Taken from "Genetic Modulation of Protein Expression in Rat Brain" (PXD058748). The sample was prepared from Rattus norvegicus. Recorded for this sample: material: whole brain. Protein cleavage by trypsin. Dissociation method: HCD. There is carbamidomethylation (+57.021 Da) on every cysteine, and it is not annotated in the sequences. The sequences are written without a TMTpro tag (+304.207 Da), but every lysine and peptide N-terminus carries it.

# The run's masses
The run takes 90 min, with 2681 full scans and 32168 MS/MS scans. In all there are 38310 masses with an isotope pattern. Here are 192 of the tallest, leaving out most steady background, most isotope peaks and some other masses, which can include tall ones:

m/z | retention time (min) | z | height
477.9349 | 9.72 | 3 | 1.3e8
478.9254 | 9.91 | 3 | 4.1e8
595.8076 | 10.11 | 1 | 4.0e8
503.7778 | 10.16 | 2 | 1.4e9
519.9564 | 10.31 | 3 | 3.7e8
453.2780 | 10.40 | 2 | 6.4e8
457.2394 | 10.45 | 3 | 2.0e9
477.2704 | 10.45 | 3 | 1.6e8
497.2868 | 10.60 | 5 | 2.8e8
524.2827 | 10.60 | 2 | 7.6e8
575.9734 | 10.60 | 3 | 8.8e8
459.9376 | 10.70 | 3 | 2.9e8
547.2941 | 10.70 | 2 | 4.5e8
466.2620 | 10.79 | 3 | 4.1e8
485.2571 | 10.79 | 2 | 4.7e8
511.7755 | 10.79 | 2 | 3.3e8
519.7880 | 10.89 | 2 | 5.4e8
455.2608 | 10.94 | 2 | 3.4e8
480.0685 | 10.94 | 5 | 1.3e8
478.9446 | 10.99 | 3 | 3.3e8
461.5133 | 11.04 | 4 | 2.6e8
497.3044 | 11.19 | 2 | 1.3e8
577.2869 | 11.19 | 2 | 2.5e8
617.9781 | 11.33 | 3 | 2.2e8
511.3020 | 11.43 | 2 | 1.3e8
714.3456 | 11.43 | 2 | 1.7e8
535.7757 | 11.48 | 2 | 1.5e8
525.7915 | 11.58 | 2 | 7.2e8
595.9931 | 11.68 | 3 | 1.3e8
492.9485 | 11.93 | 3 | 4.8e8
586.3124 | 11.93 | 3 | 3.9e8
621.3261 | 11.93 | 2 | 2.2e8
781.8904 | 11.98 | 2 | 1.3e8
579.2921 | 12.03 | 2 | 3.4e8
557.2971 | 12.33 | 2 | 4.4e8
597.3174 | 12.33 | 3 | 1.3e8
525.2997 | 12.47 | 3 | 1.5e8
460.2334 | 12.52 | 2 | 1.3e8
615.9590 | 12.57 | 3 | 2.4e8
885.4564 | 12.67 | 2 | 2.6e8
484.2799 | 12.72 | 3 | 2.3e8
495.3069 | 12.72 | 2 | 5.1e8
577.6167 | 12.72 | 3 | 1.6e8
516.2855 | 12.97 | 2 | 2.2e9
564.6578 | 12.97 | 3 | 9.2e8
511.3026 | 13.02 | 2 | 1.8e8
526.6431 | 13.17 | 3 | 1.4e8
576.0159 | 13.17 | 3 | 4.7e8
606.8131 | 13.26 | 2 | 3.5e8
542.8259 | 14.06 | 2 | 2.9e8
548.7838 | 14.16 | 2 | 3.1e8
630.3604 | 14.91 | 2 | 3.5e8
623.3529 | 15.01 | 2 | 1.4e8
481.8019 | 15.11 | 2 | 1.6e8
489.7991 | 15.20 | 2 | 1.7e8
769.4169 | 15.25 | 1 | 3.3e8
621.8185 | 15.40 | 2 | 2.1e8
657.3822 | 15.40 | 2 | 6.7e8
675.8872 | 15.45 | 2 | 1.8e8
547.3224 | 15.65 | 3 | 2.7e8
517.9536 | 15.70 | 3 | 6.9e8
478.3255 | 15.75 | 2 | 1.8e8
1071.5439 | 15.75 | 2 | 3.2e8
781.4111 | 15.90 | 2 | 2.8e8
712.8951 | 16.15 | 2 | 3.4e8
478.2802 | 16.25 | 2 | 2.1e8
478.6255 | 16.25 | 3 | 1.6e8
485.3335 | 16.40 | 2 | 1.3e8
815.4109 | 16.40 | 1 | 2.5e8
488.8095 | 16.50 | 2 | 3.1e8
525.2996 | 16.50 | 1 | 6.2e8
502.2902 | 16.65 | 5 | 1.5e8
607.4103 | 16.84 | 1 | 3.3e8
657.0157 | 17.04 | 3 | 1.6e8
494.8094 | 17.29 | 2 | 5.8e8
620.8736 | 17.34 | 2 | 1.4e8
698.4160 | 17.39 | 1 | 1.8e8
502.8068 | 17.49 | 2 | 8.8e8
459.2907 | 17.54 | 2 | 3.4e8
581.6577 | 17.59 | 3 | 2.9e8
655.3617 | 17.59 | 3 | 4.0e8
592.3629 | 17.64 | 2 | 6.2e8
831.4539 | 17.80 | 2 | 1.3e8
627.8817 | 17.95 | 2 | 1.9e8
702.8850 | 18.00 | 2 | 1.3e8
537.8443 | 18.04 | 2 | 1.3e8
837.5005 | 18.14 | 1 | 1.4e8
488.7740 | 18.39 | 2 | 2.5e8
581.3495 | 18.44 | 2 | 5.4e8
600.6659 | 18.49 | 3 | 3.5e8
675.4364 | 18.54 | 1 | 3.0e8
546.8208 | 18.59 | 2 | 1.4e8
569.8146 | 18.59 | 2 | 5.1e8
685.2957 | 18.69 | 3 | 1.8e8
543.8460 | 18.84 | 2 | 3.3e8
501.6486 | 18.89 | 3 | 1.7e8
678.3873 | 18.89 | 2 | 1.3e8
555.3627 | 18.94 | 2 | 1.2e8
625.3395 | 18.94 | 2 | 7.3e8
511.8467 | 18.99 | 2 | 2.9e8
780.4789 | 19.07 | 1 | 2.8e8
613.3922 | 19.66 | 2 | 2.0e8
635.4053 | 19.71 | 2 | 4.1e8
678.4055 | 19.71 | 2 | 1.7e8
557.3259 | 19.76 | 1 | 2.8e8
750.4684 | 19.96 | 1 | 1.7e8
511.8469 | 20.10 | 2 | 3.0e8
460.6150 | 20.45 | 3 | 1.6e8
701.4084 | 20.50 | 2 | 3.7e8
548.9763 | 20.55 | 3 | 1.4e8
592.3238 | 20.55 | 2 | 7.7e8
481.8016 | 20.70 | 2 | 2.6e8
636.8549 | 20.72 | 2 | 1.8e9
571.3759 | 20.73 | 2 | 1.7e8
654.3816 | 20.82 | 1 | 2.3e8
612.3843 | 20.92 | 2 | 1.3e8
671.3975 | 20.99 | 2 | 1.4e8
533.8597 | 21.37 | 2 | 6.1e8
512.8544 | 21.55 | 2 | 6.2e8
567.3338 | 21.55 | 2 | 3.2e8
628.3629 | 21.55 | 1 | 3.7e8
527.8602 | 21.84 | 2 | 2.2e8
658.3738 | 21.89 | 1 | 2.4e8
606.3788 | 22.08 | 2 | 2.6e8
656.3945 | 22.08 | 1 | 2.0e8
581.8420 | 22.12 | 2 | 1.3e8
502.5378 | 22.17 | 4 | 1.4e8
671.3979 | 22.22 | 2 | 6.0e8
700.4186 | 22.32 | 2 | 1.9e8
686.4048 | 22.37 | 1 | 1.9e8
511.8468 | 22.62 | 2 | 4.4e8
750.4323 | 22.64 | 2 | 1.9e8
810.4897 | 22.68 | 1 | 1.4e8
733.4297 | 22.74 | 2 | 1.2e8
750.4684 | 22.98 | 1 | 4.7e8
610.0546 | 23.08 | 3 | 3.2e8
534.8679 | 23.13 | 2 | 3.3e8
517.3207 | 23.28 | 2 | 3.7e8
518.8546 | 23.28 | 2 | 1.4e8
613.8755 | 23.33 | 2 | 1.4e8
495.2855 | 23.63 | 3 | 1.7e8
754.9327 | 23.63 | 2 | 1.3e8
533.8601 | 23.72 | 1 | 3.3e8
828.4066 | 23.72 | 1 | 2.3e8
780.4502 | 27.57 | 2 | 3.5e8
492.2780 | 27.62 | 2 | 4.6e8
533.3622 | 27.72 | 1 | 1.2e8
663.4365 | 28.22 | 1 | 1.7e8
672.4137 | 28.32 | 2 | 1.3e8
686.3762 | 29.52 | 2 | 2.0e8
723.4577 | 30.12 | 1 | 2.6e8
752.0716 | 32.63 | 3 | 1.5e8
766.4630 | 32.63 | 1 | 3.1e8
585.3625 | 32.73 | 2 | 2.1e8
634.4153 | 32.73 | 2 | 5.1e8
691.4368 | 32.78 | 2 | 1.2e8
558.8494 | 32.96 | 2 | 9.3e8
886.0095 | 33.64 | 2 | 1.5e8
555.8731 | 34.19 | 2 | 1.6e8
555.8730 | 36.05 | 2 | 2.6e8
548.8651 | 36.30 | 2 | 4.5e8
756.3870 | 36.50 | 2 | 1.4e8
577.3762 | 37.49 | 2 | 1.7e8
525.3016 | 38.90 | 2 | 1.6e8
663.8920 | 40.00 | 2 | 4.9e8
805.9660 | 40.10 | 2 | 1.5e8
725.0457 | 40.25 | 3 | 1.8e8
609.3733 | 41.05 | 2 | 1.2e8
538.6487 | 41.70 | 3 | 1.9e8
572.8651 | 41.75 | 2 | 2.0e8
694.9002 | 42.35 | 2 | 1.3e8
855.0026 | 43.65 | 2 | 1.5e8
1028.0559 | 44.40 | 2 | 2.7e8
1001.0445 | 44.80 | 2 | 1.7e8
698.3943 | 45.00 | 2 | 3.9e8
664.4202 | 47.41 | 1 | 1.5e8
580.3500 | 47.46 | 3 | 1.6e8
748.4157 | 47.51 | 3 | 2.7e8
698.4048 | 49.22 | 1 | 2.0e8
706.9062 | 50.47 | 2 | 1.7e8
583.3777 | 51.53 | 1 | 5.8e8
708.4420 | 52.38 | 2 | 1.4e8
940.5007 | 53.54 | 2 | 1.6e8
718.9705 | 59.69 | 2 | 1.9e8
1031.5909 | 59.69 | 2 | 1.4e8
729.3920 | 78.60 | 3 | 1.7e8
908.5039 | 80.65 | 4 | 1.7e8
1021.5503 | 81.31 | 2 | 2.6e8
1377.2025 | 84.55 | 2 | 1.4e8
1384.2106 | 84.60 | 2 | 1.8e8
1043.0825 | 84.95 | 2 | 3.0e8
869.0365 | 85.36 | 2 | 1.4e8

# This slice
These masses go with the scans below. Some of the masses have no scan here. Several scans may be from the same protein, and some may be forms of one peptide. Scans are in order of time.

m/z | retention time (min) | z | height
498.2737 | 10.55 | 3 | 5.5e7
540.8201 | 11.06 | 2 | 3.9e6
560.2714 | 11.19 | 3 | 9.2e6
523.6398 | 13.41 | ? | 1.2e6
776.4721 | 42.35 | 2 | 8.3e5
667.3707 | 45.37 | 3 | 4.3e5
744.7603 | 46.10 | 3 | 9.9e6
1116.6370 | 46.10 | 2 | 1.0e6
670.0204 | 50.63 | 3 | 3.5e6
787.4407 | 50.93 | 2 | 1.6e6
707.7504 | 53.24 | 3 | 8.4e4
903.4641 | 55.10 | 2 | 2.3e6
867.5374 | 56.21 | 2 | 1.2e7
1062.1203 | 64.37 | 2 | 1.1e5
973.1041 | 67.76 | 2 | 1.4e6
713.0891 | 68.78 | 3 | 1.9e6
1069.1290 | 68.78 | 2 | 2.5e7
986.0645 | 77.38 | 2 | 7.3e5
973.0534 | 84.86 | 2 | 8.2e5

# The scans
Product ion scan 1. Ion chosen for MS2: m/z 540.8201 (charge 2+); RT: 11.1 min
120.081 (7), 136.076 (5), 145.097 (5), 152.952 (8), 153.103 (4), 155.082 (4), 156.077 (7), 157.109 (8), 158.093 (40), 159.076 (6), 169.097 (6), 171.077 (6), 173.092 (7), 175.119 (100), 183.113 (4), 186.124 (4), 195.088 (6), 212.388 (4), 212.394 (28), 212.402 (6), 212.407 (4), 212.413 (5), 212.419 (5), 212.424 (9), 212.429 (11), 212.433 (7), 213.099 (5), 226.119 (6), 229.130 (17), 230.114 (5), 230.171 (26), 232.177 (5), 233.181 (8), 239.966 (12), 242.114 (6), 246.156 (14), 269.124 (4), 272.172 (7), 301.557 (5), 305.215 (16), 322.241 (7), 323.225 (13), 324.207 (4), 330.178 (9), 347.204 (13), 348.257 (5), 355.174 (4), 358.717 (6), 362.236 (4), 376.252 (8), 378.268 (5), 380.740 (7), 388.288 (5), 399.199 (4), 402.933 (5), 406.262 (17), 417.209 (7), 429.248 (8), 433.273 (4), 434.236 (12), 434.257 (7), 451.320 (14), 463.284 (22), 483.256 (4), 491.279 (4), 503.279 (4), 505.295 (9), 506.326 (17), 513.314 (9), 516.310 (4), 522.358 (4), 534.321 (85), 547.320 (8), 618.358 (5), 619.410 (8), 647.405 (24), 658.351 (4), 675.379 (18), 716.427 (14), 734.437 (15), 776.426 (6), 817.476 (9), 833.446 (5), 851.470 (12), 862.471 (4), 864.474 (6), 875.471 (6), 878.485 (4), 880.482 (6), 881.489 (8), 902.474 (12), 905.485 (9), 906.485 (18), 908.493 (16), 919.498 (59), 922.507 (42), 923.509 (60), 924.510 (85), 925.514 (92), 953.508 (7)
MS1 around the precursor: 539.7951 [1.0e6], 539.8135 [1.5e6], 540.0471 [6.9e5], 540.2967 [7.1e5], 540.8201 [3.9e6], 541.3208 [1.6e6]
Sequence: TGAISTAR
Confidence: 99%
Marked peaks: 175.119 [y1], 534.321 [b3], 158.093 [y1-NH3], 647.405 [b4], 463.284 [b2], 675.379 [y7], 406.262 [b1], 506.326 [a3], 229.130 [y2-NH3], 305.215 [whole tag], 734.437 [b5], 716.427 [b5-H2O], 246.156 [y2], 347.204 [y3], 434.236 [y4], 817.476 [b6-H2O], 330.178 [y3-NH3], 619.410 [a4], 157.109 [y1-H2O], 547.320 [y5], 417.209 [y4-NH3], 378.268 [a1], 618.358 [y6], 516.310 [b3-H2O], 658.351 [y7-NH3]

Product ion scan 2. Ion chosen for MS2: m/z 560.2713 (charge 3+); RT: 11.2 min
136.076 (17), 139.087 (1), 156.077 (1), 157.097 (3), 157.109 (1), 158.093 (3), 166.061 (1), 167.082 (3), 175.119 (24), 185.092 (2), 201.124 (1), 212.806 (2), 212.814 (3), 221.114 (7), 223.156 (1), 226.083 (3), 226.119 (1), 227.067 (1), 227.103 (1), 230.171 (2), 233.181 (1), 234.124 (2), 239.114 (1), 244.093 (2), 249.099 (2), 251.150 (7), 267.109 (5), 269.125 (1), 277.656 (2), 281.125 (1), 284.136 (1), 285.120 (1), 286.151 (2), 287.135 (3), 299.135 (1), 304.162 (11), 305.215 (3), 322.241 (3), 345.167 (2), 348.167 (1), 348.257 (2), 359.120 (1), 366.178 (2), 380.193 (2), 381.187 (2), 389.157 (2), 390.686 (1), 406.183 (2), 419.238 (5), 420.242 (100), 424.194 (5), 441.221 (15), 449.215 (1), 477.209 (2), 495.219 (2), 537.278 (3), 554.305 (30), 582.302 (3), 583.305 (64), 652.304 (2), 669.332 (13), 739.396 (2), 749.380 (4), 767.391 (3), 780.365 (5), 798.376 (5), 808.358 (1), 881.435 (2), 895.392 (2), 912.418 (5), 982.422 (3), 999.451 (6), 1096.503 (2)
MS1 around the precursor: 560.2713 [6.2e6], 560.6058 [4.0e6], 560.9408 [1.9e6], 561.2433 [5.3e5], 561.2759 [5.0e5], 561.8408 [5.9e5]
Sequence: DYPSNEDLHER
Confidence: 99%
Marked peaks: 420.242 [b1], 583.305 [b2], 554.305 [y4], 175.119 [y1], 136.076 [Imm-Y], 441.221 [y3], 669.332 [y5], 304.162 [y2], 221.114 [y3²⁺], 251.150 [LH internal], 999.451 [y8], 424.194 [y3-NH3], 912.418 [y7], 798.376 [y6], 780.365 [y6-H2O], 267.109 [HE internal], 749.380 [b4-H2O], 767.391 [b4], 157.097 [PS-CO internal], 982.422 [y8-NH3], 305.215 [whole tag], 537.278 [y4-NH3], 287.135 [y2-NH3], 158.093 [y1-NH3], 167.082 [PS-H2O internal], 226.083 [NE-H2O internal], 249.099 [HE-H2O internal], 366.178 [DLH internal], 185.092 [PS internal], 895.392 [y7-NH3], 495.219 [EDLH internal], 244.093 [NE internal], 380.193 [LHE internal], 277.656 [y4²⁺], 652.304 [y5-NH3], 739.396 [a4], 1096.503 [y9], 286.151 [y2-H2O], 881.435 [b5], 281.125 [PSN-H2O internal], 299.135 [PSN internal], 157.109 [y1-H2O], 359.120 [NED internal], 390.686 [y6-H2O²⁺], 239.114 [HE-CO internal], 223.156 [LH-CO internal]

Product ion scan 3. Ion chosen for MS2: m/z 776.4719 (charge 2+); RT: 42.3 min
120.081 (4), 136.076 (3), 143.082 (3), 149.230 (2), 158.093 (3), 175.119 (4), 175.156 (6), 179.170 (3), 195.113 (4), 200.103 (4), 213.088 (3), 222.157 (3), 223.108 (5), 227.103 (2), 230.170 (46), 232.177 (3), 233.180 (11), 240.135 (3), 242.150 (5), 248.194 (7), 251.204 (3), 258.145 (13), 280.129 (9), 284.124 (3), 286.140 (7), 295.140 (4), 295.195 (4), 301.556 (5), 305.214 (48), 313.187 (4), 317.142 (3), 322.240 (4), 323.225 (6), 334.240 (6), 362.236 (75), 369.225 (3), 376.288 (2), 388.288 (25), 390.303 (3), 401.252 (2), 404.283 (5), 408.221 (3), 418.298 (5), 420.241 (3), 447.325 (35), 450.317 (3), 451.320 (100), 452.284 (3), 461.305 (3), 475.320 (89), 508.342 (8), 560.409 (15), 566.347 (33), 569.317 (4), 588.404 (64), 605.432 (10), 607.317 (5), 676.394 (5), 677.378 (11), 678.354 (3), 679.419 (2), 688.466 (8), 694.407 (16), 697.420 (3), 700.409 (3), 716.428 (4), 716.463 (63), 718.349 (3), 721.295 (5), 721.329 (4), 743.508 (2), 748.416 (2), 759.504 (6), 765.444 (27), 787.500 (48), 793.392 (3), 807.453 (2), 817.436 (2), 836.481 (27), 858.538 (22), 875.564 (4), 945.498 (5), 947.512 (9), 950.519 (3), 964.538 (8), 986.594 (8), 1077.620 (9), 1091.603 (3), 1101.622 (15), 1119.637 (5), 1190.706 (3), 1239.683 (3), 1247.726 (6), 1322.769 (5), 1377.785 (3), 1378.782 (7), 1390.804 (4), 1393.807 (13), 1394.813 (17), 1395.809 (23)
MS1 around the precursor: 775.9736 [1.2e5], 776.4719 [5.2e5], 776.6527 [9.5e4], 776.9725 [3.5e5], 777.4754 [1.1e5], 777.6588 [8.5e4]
Sequence: GLLQAAQDK
Confidence: 99%
Marked peaks: 451.320 [y1], 475.320 [b2], 362.236 [b1], 588.404 [b3], 716.463 [b4], 305.214 [whole tag], 787.500 [b5], 447.325 [a2], 566.347 [y2], 765.444 [y4], 836.481 [y5], 858.538 [b6], 694.407 [y3], 1101.622 [b8], 560.409 [a3], 677.378 [y3-NH3], 1077.620 [y7], 947.512 [y6-NH3], 964.538 [y6], 688.466 [a4], 986.594 [b7], 334.240 [a1], 759.504 [a5], 242.150 [LQ internal], 676.394 [y3-H2O], 200.103 [QA internal], 313.187 [LQA internal], 143.082 [AA internal], 1190.706 [y8], 748.416 [y4-NH3]

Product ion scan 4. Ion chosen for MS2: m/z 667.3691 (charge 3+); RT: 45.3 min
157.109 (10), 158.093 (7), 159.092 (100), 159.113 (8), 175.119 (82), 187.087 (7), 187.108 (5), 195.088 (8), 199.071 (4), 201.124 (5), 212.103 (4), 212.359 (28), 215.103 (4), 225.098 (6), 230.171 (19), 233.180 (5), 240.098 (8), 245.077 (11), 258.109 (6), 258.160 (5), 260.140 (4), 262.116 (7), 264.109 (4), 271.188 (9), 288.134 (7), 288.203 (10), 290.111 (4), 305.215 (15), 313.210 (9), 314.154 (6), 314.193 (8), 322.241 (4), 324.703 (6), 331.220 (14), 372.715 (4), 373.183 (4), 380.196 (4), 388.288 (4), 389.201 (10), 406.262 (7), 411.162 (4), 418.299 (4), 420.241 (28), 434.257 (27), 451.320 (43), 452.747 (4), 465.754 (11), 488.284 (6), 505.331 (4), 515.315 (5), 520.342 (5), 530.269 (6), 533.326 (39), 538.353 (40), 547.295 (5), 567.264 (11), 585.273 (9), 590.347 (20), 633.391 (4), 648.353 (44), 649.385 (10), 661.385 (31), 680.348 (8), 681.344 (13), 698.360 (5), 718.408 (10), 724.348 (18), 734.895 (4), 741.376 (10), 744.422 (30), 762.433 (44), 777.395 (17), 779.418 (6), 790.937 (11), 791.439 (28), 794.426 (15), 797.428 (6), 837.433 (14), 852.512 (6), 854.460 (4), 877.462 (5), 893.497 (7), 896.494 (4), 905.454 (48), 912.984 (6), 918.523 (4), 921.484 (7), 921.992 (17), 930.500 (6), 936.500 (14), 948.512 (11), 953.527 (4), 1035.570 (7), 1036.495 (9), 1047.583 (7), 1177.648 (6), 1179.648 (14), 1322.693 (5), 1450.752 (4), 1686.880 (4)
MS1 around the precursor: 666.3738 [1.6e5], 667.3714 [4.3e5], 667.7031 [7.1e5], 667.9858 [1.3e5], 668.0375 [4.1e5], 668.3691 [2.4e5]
Sequence: DLGATWVVLGHSERR
Confidence: 99%
Marked peaks: 159.092 [Imm-W], 175.119 [y1], 762.433 [b5], 533.326 [b2], 661.385 [b4], 744.422 [b5-H2O], 420.241 [b1], 590.347 [b3], 724.348 [y6-NH3], 305.215 [whole tag], 331.220 [y2], 936.500 [y8-NH3], 837.433 [y7-NH3], 948.512 [b6], 790.937 [y14²⁺], 741.376 [y6], 718.408 [b11-H2O²⁺], 157.109 [y1-H2O], 313.210 [y2-H2O], 314.193 [y2-NH3], 195.088 [GH internal], 288.134 [TW internal], 1047.583 [b7], 1035.570 [y9-NH3], 158.093 [y1-NH3], 530.269 [y4-NH3], 930.500 [b6-H2O], 225.098 [HS internal], 515.315 [b2-H2O], 547.295 [y4], 1322.693 [y11-NH3], 505.331 [a2], 633.391 [a4], 373.183 [SER internal], 953.527 [y8], 260.140 [TW-CO internal], 854.460 [y7], 1450.752 [y13-NH3], 411.162 [GHSE internal]
Probable second peptide in the scan: EVDEQMLSVQSK (3+), giving 451.320 [y1], 538.353 [y2], 648.353 [b3], 777.395 [b4], 852.512 [y5], 905.454 [b5], 1036.495 [b6]

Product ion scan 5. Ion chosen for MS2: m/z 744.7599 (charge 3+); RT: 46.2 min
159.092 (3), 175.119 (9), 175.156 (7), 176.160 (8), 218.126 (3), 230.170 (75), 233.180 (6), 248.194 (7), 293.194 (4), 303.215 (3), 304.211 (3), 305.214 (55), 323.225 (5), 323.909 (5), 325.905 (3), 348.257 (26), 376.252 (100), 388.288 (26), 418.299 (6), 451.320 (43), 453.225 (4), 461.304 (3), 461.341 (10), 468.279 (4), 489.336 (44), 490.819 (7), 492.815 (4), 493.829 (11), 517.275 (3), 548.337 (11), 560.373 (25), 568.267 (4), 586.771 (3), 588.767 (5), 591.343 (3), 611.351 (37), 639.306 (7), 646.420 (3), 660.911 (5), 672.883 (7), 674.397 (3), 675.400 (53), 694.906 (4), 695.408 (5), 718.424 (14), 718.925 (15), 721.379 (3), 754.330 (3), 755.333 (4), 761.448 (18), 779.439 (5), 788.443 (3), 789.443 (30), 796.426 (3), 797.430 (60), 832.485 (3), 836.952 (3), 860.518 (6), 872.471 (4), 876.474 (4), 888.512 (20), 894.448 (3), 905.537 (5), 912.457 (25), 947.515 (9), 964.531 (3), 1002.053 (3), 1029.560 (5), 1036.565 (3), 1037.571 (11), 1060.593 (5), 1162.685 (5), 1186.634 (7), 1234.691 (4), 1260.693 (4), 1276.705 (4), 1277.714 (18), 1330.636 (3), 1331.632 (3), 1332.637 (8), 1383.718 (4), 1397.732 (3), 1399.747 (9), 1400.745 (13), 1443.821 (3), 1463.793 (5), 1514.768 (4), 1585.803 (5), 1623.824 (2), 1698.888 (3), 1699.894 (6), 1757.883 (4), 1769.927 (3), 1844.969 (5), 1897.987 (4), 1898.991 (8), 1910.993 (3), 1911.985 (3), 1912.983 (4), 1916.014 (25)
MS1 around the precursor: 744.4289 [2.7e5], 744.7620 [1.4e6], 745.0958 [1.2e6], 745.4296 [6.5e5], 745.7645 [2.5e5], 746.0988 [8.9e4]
Sequence: AIADNVKDWCK
Confidence: 99%
Marked peaks: 376.252 [b1], 797.430 [y3], 305.214 [whole tag], 675.400 [b4], 489.336 [b2], 451.320 [y1], 611.351 [y2], 789.443 [b5], 348.257 [a1], 912.457 [y4], 560.373 [b3], 888.512 [b6], 761.448 [a5], 718.925 [b8²⁺+i], 718.424 [b8²⁺], 548.337 [KD internal], 461.341 [a2], 672.883 [y5²⁺], 860.518 [a6], 779.439 [y7²⁺], 660.911 [b7²⁺], 872.471 [y9²⁺], 646.420 [NVK internal], 836.952 [y8²⁺], 894.448 [y4-H2O], 159.092 [Imm-W], 1443.821 [y6]

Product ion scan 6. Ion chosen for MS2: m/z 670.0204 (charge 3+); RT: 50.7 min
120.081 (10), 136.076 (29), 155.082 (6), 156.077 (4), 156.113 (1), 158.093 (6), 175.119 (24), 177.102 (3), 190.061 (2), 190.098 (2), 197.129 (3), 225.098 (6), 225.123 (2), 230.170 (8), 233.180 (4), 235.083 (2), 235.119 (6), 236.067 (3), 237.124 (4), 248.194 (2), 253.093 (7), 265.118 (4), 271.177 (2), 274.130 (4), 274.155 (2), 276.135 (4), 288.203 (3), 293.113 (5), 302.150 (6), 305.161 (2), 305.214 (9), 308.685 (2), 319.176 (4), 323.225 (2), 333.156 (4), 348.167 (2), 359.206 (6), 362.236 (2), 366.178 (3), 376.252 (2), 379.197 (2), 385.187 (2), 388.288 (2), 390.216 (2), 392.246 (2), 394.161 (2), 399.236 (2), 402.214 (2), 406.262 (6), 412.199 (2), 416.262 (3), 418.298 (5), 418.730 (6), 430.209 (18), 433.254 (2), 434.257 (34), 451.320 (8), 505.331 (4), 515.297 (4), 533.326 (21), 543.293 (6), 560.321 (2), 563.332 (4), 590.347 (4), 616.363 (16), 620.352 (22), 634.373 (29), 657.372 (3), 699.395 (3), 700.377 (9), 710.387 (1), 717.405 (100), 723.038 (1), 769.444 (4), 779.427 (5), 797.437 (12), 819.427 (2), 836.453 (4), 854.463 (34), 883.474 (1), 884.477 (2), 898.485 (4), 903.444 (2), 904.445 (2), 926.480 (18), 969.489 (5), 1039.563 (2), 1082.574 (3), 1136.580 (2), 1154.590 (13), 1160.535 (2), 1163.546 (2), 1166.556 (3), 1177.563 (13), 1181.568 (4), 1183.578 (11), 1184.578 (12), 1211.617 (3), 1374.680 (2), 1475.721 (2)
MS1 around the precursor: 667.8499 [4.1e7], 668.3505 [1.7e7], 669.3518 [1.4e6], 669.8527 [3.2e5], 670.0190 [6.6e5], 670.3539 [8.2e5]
Sequence: EVTYELDHPGFQIR
Confidence: 99%
Marked peaks: 717.405 [y6], 434.257 [b1], 854.463 [y7], 634.373 [b3], 136.076 [Imm-Y], 175.119 [y1], 620.352 [y5], 533.326 [b2], 926.480 [b5], 430.209 [PGFQ internal], 616.363 [b3-H2O], 1154.590 [b7], 797.437 [b4], 120.081 [Imm-F], 700.377 [y6-NH3], 305.214 [whole tag], 253.093 [DH internal], 543.293 [PGFQI internal], 155.082 [PG internal], 235.119 [HP internal], 302.150 [PGF internal], 225.098 [DH-CO internal], 359.206 [y6²⁺], 158.093 [y1-NH3], 406.262 [a1], 293.113 [YE internal], 779.427 [b4-H2O], 969.489 [y8], 505.331 [a2], 237.124 [TY-CO internal], 276.135 [FQ internal], 265.118 [TY internal], 563.332 [y4], 333.156 [GFQ internal], 769.444 [a4], 898.485 [a5], 1082.574 [y9], 288.203 [y2], 416.262 [y3], 366.178 [LDH internal], 1211.617 [y10], 394.161 [TYE internal], 1475.721 [y12], 1374.680 [y11], 1039.563 [b6], 399.236 [y3-NH3], 271.177 [y2-NH3], 1136.580 [b7-H2O]

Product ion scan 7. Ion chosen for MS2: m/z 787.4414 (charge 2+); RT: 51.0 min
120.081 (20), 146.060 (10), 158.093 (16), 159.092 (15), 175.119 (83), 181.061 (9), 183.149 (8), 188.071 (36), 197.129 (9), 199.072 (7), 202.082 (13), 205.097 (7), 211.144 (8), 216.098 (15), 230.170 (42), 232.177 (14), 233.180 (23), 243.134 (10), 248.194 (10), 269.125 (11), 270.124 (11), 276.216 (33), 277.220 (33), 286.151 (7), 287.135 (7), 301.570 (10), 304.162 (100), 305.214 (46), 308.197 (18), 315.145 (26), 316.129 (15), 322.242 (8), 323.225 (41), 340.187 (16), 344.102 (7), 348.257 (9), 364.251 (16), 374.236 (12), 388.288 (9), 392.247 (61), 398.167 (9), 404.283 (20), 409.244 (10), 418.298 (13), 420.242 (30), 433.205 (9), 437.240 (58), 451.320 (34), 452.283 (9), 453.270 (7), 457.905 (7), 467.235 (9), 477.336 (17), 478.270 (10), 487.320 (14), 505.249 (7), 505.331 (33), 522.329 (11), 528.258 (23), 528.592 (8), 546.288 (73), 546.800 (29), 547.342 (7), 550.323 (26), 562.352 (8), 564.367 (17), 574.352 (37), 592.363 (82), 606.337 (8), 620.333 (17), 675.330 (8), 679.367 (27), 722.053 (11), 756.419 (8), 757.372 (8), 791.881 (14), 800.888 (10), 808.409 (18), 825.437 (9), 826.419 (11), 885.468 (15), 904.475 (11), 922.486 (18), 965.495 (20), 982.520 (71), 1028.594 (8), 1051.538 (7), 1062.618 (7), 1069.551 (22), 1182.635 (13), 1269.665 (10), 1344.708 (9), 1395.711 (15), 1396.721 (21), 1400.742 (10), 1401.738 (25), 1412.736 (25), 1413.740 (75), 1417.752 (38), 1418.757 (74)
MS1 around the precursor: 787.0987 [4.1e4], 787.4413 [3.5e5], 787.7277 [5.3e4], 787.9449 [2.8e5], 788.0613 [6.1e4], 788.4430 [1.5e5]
Sequence: SLSPPLELEER
Confidence: 99%
Marked peaks: 304.162 [y2], 175.119 [y1], 592.363 [b3], 546.288 [y4], 982.520 [y8], 392.247 [b1], 437.240 [PPLE internal], 305.214 [whole tag], 574.352 [b3-H2O], 505.331 [b2], 679.367 [PPLELE internal], 550.323 [PPLEL internal], 1069.551 [y9], 965.495 [y8-NH3], 308.197 [PPL internal], 564.367 [a3], 477.336 [a2], 364.251 [a1], 158.093 [y1-NH3], 340.187 [PLE internal], 885.468 [y7], 487.320 [b2-H2O], 1182.635 [y10], 433.205 [y3], 675.330 [y5], 1028.594 [b7], 287.135 [y2-NH3], 286.151 [y2-H2O], 453.270 [PLEL internal], 1051.538 [y9-H2O]

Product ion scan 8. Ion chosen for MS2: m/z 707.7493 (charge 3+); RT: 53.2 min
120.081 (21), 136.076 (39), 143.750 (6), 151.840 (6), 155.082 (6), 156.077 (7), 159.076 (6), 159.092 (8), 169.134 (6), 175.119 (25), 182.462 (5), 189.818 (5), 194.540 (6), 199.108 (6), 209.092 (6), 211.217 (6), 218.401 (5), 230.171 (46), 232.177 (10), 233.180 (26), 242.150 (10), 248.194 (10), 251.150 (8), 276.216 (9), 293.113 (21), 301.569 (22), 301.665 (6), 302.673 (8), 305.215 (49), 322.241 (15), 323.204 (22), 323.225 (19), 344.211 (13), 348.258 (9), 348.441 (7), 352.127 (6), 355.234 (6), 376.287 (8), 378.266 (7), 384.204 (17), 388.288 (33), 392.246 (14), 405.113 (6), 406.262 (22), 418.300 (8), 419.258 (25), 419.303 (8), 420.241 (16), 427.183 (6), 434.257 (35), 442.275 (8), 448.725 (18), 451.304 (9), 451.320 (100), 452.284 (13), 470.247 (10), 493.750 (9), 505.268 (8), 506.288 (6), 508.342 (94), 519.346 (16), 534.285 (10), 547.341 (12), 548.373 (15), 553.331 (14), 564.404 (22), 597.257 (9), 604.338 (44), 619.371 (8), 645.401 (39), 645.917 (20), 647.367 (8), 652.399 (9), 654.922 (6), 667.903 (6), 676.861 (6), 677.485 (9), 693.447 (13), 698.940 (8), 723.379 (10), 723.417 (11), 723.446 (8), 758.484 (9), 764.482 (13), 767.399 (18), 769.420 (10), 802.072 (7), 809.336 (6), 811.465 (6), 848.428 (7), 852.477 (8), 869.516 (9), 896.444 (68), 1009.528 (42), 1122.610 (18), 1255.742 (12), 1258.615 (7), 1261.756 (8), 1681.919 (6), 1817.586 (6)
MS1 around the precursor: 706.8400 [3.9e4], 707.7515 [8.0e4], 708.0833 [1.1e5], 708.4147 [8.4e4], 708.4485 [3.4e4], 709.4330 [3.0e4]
Sequence: NGQYELIIQLHGK
Confidence: 99%
Marked peaks: 451.320 [y1], 508.342 [y2], 896.444 [b5], 305.215 [whole tag], 604.338 [b3], 1009.528 [b6], 136.076 [Imm-Y], 645.401 [y3], 419.258 [b1], 323.204 [y3²⁺], 1122.610 [b7], 767.399 [b4], 758.484 [y4], 869.516 [y5-NH3], 355.234 [IIQ internal]

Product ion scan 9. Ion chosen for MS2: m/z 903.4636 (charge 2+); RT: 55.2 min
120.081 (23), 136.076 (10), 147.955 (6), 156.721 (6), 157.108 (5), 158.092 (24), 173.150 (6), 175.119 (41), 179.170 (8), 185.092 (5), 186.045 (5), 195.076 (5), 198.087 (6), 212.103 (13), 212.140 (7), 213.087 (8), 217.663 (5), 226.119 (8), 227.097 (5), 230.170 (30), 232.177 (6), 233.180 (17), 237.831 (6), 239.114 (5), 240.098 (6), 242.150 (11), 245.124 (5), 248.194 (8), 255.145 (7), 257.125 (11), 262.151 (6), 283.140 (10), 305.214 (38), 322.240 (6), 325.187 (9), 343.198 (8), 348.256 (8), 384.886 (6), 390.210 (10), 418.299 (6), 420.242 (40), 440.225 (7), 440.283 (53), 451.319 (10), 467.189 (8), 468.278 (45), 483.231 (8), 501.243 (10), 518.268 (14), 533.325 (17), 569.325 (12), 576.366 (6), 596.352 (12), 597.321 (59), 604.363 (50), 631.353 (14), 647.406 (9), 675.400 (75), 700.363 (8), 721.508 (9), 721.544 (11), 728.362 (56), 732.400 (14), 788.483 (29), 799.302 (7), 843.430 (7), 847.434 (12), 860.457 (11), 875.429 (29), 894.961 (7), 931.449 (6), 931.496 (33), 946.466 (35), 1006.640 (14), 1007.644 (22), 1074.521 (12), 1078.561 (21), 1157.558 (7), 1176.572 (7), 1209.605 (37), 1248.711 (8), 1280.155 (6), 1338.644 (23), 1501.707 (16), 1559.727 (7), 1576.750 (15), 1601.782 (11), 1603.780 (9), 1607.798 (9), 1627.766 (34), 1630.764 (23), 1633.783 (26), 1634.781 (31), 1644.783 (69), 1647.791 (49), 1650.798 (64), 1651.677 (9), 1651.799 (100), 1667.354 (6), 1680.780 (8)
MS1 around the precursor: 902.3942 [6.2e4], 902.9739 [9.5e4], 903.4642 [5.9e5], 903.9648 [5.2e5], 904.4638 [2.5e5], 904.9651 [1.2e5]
Sequence: YEMFAQTLQQSR
Confidence: 99%
Marked peaks: 597.321 [b2], 728.362 [b3], 440.283 [a1], 468.278 [b1], 175.119 [y1], 305.214 [whole tag], 1209.605 [y10], 946.466 [b5], 931.496 [y8], 875.429 [b4], 158.092 [y1-NH3], 120.081 [Imm-F], 1338.644 [y11], 1078.561 [y9], 732.400 [y6], 518.268 [y4], 631.353 [y5], 1074.521 [b6], 569.325 [a2], 847.434 [a4], 860.457 [y7], 390.210 [y3], 501.243 [y4-NH3], 136.076 [Imm-Y], 325.187 [QTL-H2O internal], 700.363 [a3], 343.198 [QTL internal], 843.430 [y7-NH3], 1157.558 [b7-H2O], 262.151 [y2], 157.108 [y1-H2O], 245.124 [y2-NH3]

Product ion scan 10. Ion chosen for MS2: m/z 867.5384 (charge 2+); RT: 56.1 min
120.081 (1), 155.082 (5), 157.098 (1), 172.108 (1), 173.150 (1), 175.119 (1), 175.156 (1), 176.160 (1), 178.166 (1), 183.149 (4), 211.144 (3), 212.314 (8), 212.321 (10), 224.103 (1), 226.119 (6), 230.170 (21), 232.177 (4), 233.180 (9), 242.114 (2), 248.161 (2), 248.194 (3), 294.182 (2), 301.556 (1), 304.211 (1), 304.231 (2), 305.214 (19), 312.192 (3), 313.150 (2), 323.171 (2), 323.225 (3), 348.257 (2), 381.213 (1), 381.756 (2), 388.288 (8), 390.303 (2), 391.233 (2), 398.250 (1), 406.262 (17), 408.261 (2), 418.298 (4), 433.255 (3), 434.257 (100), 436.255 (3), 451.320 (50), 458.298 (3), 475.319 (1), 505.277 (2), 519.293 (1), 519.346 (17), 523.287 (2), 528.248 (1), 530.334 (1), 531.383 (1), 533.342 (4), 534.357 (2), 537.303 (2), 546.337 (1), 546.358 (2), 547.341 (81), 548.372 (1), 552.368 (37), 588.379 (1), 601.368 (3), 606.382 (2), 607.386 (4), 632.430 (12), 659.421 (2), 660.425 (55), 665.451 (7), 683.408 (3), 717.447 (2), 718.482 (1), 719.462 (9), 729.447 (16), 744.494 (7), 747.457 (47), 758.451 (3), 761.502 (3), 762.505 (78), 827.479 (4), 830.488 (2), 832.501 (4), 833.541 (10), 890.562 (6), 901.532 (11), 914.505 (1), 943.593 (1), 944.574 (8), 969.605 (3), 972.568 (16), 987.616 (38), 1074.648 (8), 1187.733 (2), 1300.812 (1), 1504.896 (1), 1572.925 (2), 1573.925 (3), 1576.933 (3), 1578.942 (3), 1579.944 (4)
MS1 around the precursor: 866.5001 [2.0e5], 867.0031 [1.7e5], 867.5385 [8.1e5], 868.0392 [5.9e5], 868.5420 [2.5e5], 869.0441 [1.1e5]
Sequence: ELLSPGAPLTK
Confidence: 99%
Marked peaks: 434.257 [b1], 547.341 [b2], 762.505 [y4], 660.425 [b3], 451.320 [y1], 747.457 [b4], 987.616 [y7], 552.368 [y2], 305.214 [whole tag], 519.346 [a2], 406.262 [a1], 972.568 [b7], 729.447 [b4-H2O], 632.430 [a3], 901.532 [b6], 833.541 [y5], 719.462 [a4], 1074.648 [y8], 944.574 [a7], 744.494 [y4-H2O], 665.451 [y3], 890.562 [y6], 226.119 [PGA internal], 155.082 [PG internal], 183.149 [PL-CO internal], 312.192 [PLT internal], 969.605 [y7-H2O], 436.255 [PGAPL internal], 211.144 [PL internal], 313.150 [SPGA internal], 534.357 [y2-H2O], 537.303 [PGAPLT internal], 323.171 [PGAP internal], 1187.733 [y9], 294.182 [PLT-H2O internal], 242.114 [SPG internal], 1300.812 [y10], 224.103 [SPG-H2O internal]

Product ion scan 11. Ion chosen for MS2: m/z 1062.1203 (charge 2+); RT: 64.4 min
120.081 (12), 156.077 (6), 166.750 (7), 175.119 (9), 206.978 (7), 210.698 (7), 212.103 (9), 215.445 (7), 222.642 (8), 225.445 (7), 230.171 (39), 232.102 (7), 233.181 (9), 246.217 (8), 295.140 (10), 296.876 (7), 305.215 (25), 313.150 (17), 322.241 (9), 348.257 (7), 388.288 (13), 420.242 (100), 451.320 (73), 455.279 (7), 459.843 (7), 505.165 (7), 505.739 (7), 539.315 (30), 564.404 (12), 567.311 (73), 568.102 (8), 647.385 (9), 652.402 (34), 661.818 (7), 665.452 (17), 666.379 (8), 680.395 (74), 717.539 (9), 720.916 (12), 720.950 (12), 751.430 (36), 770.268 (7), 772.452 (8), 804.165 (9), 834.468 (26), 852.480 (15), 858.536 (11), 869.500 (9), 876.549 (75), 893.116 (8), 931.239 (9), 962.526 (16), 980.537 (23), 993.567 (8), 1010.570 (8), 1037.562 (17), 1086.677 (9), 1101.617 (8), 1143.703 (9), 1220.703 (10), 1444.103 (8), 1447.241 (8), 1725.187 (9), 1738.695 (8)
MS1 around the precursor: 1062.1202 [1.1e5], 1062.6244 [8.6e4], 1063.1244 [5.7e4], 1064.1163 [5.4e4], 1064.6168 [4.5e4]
Sequence: DFIATQGPLPNTLK
Confidence: 99%
Marked peaks: 420.242 [b1], 876.549 [y5], 680.395 [b3], 451.320 [y1], 567.311 [b2], 751.430 [b4], 652.402 [a3], 539.315 [a2], 834.468 [b5-H2O], 305.215 [whole tag], 980.537 [b6], 313.150 [PNT internal], 1037.562 [b7], 665.452 [y3], 962.526 [b6-H2O], 852.480 [b5], 564.404 [y2], 120.081 [Imm-F], 858.536 [y5-H2O], 295.140 [PNT-H2O internal], 212.103 [PN internal], 1086.677 [y7], 1143.703 [y8]

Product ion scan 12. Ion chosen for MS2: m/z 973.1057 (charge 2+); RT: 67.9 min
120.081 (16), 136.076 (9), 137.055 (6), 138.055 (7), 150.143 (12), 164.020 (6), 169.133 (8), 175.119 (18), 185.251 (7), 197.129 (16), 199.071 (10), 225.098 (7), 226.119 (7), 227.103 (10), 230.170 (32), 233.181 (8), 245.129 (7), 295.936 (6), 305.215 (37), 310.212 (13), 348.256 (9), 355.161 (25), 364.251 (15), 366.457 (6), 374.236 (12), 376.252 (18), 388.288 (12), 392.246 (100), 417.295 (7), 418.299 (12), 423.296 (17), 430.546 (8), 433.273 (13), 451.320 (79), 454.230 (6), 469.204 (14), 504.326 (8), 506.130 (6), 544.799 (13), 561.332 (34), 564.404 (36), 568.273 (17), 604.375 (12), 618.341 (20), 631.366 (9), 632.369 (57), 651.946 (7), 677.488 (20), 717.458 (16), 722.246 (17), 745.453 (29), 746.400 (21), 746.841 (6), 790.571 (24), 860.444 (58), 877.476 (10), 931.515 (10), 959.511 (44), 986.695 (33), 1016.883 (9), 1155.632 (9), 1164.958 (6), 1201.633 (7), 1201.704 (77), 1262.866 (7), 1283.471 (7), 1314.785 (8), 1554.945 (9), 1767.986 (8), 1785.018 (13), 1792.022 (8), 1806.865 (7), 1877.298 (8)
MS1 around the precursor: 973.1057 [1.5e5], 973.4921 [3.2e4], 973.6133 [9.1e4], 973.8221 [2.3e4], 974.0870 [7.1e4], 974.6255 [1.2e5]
Sequence: SPEQNVPVILLK
Confidence: 99%
Marked peaks: 392.246 [b1], 451.320 [y1], 860.444 [b5], 959.511 [b6], 305.215 [whole tag], 564.404 [y2], 986.695 [y6], 355.161 [PEQ internal], 790.571 [y4], 746.400 [b4], 677.488 [y3], 618.341 [b3], 423.296 [PVIL internal], 568.273 [PEQNV internal], 364.251 [a1], 469.204 [PEQN internal], 310.212 [PVI internal], 931.515 [a6], 1155.632 [b8]

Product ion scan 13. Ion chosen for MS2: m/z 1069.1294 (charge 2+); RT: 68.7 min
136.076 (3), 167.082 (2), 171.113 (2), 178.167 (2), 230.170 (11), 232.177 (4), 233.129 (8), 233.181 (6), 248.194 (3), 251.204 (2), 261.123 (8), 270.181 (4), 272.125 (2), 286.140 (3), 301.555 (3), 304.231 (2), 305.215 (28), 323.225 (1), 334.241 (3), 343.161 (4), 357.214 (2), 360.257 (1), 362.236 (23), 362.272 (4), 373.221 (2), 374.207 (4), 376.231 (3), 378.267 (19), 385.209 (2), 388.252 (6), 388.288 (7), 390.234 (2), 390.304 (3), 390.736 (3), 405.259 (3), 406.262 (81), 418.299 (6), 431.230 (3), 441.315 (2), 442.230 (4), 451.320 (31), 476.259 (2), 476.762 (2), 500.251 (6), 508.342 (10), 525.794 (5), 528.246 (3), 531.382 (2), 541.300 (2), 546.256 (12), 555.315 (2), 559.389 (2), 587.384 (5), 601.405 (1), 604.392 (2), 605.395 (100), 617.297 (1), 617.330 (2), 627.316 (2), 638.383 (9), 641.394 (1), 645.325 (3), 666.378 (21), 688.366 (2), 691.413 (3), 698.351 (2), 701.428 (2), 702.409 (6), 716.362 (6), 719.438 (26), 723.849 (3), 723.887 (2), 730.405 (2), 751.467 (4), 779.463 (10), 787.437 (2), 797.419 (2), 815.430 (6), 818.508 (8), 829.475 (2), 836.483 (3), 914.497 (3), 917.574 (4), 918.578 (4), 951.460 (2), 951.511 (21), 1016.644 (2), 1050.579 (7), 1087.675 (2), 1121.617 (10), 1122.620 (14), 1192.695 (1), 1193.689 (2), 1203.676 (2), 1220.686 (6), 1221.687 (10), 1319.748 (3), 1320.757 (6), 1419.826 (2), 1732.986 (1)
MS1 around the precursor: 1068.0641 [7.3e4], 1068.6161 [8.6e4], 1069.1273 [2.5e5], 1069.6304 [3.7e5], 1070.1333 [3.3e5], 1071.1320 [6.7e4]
Sequence: TPYLGDVAVVVNPGK
Confidence: 99%
Marked peaks: 605.395 [y3], 406.262 [b1], 451.320 [y1], 305.215 [whole tag], 719.438 [y4], 951.511 [b6], 666.378 [b3], 378.267 [a1], 1122.620 [b8+i], 546.256 [PYLGD internal], 1121.617 [b8], 779.463 [b4], 508.342 [y2], 638.383 [a3], 818.508 [y5], 233.129 [PY-CO internal], 261.123 [PY internal], 1050.579 [b7], 1220.686 [b9], 702.409 [y4-NH3], 587.384 [y3-H2O], 270.181 [VAV internal], 343.161 [GDVA internal], 751.467 [a4], 918.578 [y6+i], 917.574 [y6], 374.207 [PYL internal], 286.140 [LGD internal], 836.483 [b5], 136.076 [Imm-Y], 645.325 [PYLGDV internal], 1319.748 [b10], 431.230 [PYLG internal], 171.113 [LG internal], 385.209 [LGDV internal], 701.428 [y4-H2O], 1087.675 [y8], 272.125 [GDV internal], 1016.644 [y7], 1193.689 [a9+i], 1192.695 [a9]

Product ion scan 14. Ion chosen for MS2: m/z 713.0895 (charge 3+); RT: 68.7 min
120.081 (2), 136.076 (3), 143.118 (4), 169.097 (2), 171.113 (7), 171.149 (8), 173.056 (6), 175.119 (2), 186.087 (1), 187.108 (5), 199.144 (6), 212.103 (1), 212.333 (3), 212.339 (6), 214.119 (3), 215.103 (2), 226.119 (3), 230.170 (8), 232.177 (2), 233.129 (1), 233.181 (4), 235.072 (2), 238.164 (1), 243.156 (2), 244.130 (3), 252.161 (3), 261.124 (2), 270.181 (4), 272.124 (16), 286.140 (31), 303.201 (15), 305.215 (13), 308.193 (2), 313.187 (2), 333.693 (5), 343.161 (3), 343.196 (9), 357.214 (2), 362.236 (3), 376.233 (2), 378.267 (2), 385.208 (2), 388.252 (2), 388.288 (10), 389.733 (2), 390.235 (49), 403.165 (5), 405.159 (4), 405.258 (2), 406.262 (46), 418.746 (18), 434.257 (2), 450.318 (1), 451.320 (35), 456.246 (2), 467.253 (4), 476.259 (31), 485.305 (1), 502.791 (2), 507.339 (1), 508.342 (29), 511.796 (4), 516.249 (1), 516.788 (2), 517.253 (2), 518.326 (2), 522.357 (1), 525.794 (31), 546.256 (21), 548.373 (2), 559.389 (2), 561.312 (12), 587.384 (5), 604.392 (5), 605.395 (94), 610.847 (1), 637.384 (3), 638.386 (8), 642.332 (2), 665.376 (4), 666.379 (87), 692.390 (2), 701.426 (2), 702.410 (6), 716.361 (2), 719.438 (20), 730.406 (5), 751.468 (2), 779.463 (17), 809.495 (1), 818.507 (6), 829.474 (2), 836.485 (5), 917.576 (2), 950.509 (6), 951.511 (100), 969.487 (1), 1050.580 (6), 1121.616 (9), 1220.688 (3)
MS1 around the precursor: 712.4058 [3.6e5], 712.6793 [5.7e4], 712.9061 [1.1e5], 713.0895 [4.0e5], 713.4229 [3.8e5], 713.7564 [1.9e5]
Same neutral mass as scan 13, at another charge and at about the same time. Recurring here: that scan's b8, b9, y1, y2, y3, y4, y5 and y6.
Sequence: TPYLGDVAVVVNPGK
Confidence: 99%
Marked peaks: 951.511 [b6], 605.395 [y3], 666.379 [b3], 406.262 [b1], 451.320 [y1], 286.140 [LGD internal], 508.342 [y2], 546.256 [PYLGD internal], 719.438 [y4], 779.463 [b4], 272.124 [GDV internal], 303.201 [y3²⁺], 305.215 [whole tag], 1121.616 [b8], 638.386 [a3], 171.149 [VV-CO internal], 171.113 [LG internal], 199.144 [VV internal], 818.507 [y5], 702.410 [y4-NH3], 1050.580 [b7], 173.056 [GD internal], 836.485 [b5], 587.384 [y3-H2O], 187.108 [DV-CO internal], 143.118 [LG-CO internal], 270.181 [VAV internal], 343.161 [GDVA internal], 1220.688 [b9], 136.076 [Imm-Y], 214.119 [VN internal], 917.576 [y6], 385.208 [LGDV internal], 215.103 [DV internal], 261.124 [PY internal], 701.426 [y4-H2O], 313.187 [VVN internal], 378.267 [a1], 751.468 [a4], 485.305 [b2-H2O], 212.103 [NP internal], 233.129 [PY-CO internal]

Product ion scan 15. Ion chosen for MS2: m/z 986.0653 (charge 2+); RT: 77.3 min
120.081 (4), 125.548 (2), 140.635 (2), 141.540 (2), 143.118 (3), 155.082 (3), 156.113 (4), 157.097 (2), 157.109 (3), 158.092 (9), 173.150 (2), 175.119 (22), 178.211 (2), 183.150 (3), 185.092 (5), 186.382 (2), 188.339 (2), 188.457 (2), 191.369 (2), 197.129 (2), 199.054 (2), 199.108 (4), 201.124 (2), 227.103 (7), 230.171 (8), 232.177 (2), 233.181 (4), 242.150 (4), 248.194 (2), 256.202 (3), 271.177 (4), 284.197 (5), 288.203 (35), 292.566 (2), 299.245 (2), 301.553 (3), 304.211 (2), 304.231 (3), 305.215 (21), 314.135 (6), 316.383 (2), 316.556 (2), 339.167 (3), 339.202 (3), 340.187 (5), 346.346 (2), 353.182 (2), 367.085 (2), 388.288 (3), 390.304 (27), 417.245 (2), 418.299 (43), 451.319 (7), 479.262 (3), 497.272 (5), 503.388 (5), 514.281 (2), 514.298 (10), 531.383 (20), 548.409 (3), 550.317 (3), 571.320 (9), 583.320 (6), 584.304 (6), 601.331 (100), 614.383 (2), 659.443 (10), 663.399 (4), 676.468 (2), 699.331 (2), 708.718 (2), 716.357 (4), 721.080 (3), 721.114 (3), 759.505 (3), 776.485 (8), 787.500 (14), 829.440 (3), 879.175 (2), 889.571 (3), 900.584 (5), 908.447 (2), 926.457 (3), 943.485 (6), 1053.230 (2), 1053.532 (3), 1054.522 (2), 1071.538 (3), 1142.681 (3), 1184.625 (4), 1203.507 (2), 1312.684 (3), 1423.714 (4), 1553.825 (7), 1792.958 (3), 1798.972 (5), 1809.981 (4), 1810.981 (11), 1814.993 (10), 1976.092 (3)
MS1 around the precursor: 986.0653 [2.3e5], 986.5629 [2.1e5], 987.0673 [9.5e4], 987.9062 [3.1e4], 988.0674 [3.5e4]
Sequence: LLQQLQNLDSPELR
Confidence: 99%
Marked peaks: 601.331 [y5], 418.299 [b1], 288.203 [y2], 390.304 [a1], 175.119 [y1], 305.215 [whole tag], 531.383 [b2], 787.500 [b4], 514.298 [y4], 659.443 [b3], 158.092 [y1-NH3], 1553.825 [y13], 227.103 [PE internal], 584.304 [y5-NH3], 314.135 [SPE internal], 583.320 [y5-H2O], 943.485 [y8], 497.272 [y4-NH3], 900.584 [b5], 340.187 [PEL internal], 503.388 [a2], 185.092 [SP internal], 1423.714 [y12-NH3], 271.177 [y2-NH3], 1184.625 [y10], 199.108 [PE-CO internal], 242.150 [LQ internal], 716.357 [y6], 1071.538 [y9], 759.505 [a4], 1053.532 [y9-H2O], 157.109 [y1-H2O], 1142.681 [b7], 1312.684 [y11], 829.440 [y7], 926.457 [y8-NH3], 157.097 [SP-CO internal], 1054.522 [y9-NH3], 417.245 [y3], 699.331 [y6-NH3]

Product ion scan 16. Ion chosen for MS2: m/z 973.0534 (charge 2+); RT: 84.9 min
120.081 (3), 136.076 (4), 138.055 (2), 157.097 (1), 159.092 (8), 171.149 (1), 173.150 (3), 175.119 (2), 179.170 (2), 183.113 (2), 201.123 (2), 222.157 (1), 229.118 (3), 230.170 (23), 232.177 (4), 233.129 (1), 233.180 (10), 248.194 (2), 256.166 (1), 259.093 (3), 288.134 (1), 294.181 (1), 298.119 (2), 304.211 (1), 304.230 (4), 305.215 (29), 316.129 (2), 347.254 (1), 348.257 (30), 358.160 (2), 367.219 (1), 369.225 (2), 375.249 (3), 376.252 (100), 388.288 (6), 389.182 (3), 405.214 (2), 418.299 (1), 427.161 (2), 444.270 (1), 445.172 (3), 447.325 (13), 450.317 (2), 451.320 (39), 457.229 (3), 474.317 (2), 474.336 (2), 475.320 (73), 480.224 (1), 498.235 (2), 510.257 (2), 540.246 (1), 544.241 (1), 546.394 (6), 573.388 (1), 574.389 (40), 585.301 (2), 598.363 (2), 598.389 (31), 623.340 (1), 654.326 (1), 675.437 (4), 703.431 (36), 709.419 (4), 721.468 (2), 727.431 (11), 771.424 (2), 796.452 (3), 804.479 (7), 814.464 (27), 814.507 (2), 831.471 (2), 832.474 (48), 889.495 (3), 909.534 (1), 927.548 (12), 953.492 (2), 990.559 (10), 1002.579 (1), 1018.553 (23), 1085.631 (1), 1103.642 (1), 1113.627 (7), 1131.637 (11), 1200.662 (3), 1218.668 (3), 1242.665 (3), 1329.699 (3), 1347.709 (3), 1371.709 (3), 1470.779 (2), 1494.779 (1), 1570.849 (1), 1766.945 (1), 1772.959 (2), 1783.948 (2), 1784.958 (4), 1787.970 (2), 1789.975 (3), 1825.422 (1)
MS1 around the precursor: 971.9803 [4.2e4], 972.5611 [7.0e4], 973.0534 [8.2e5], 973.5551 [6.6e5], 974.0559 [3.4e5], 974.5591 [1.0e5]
Sequence: AVVEEWLSEFK
Confidence: 99%
Marked peaks: 376.252 [b1], 475.320 [b2], 832.474 [b5], 574.389 [b3], 451.320 [y1], 703.431 [b4], 598.389 [y2], 348.257 [a1], 305.215 [whole tag], 814.464 [y4], 1018.553 [b6], 447.325 [a2], 927.548 [y5], 727.431 [y3], 1131.637 [b7], 990.559 [a6], 159.092 [Imm-W], 1113.627 [y6], 804.479 [a5], 546.394 [a3], 675.437 [a4], 709.419 [y3-H2O], 1200.662 [b8-H2O], 120.081 [Imm-F], 229.118 [VE internal], 1371.709 [y8], 1329.699 [b9-H2O], 1218.668 [b8], 457.229 [VVEE internal], 796.452 [y4-H2O], 259.093 [EE internal], 1242.665 [y7], 1347.709 [b9], 445.172 [EEW internal], 427.161 [EEW-H2O internal], 358.160 [VEE internal], 201.123 [LS internal], 298.119 [EW-H2O internal], 1470.779 [y9], 183.113 [LS-H2O internal], 316.129 [EW internal], 1494.779 [b10], 288.134 [EW-CO internal], 544.241 [VEEW internal], 1103.642 [a7], 909.534 [y5-H2O]

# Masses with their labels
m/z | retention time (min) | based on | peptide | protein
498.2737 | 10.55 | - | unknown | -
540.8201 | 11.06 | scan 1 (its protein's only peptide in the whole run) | TGAISTAR | Suox (rests on one peptide)
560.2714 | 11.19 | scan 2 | DYPSNEDLHER | Tsc2
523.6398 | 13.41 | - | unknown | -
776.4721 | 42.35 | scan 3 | GLLQAAQDK | Lamb2
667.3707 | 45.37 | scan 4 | DLGATWVVLGHSERR | Tpi1
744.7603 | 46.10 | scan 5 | AIADNVKDWCK | Tpi1
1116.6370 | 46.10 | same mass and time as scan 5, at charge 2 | AIADNVKDWCK | Tpi1
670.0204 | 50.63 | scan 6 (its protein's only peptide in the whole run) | EVTYELDHPGFQIR | Cnot1 (rests on one peptide)
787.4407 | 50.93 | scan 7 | SLSPPLELEER | Tsc2
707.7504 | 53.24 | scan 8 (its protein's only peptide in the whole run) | NGQYELIIQLHGK | Ocrl (rests on one peptide)
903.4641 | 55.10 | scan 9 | YEMFAQTLQQSR | Vcp
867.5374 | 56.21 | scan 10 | ELLSPGAPLTK | Hycc2
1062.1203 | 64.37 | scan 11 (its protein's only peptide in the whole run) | DFIATQGPLPNTLK | Ptprj (rests on one peptide)
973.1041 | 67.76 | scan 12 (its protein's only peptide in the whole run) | SPEQNVPVILLK | Iqcb1 (rests on one peptide)
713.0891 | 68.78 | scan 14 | TPYLGDVAVVVNPGK | Dpysl5
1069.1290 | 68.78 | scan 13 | TPYLGDVAVVVNPGK | Dpysl5
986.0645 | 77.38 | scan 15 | LLQQLQNLDSPELR | Tsc2
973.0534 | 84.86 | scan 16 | AVVEEWLSEFK | Hycc2

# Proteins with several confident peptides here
- Scans 2, 7 and 15: 3 peptides of Tuberin (Tsc2, P49816). These scans cover residues 129-139, 368-381 and 538-548 of its 1809 residues.
- Scans 4 and 5: 2 peptides of Triosephosphate isomerase (Tpi1, P48500). These scans cover residues 86-100 and 150-160 of its 249 residues.
- Scans 10 and 16: 2 peptides of Hyccin PI4KA lipid kinase complex subunit 2 (Hycc2, A0ABK0LQQ4). These scans cover residues 7-17 and 591-601 of its 616 residues.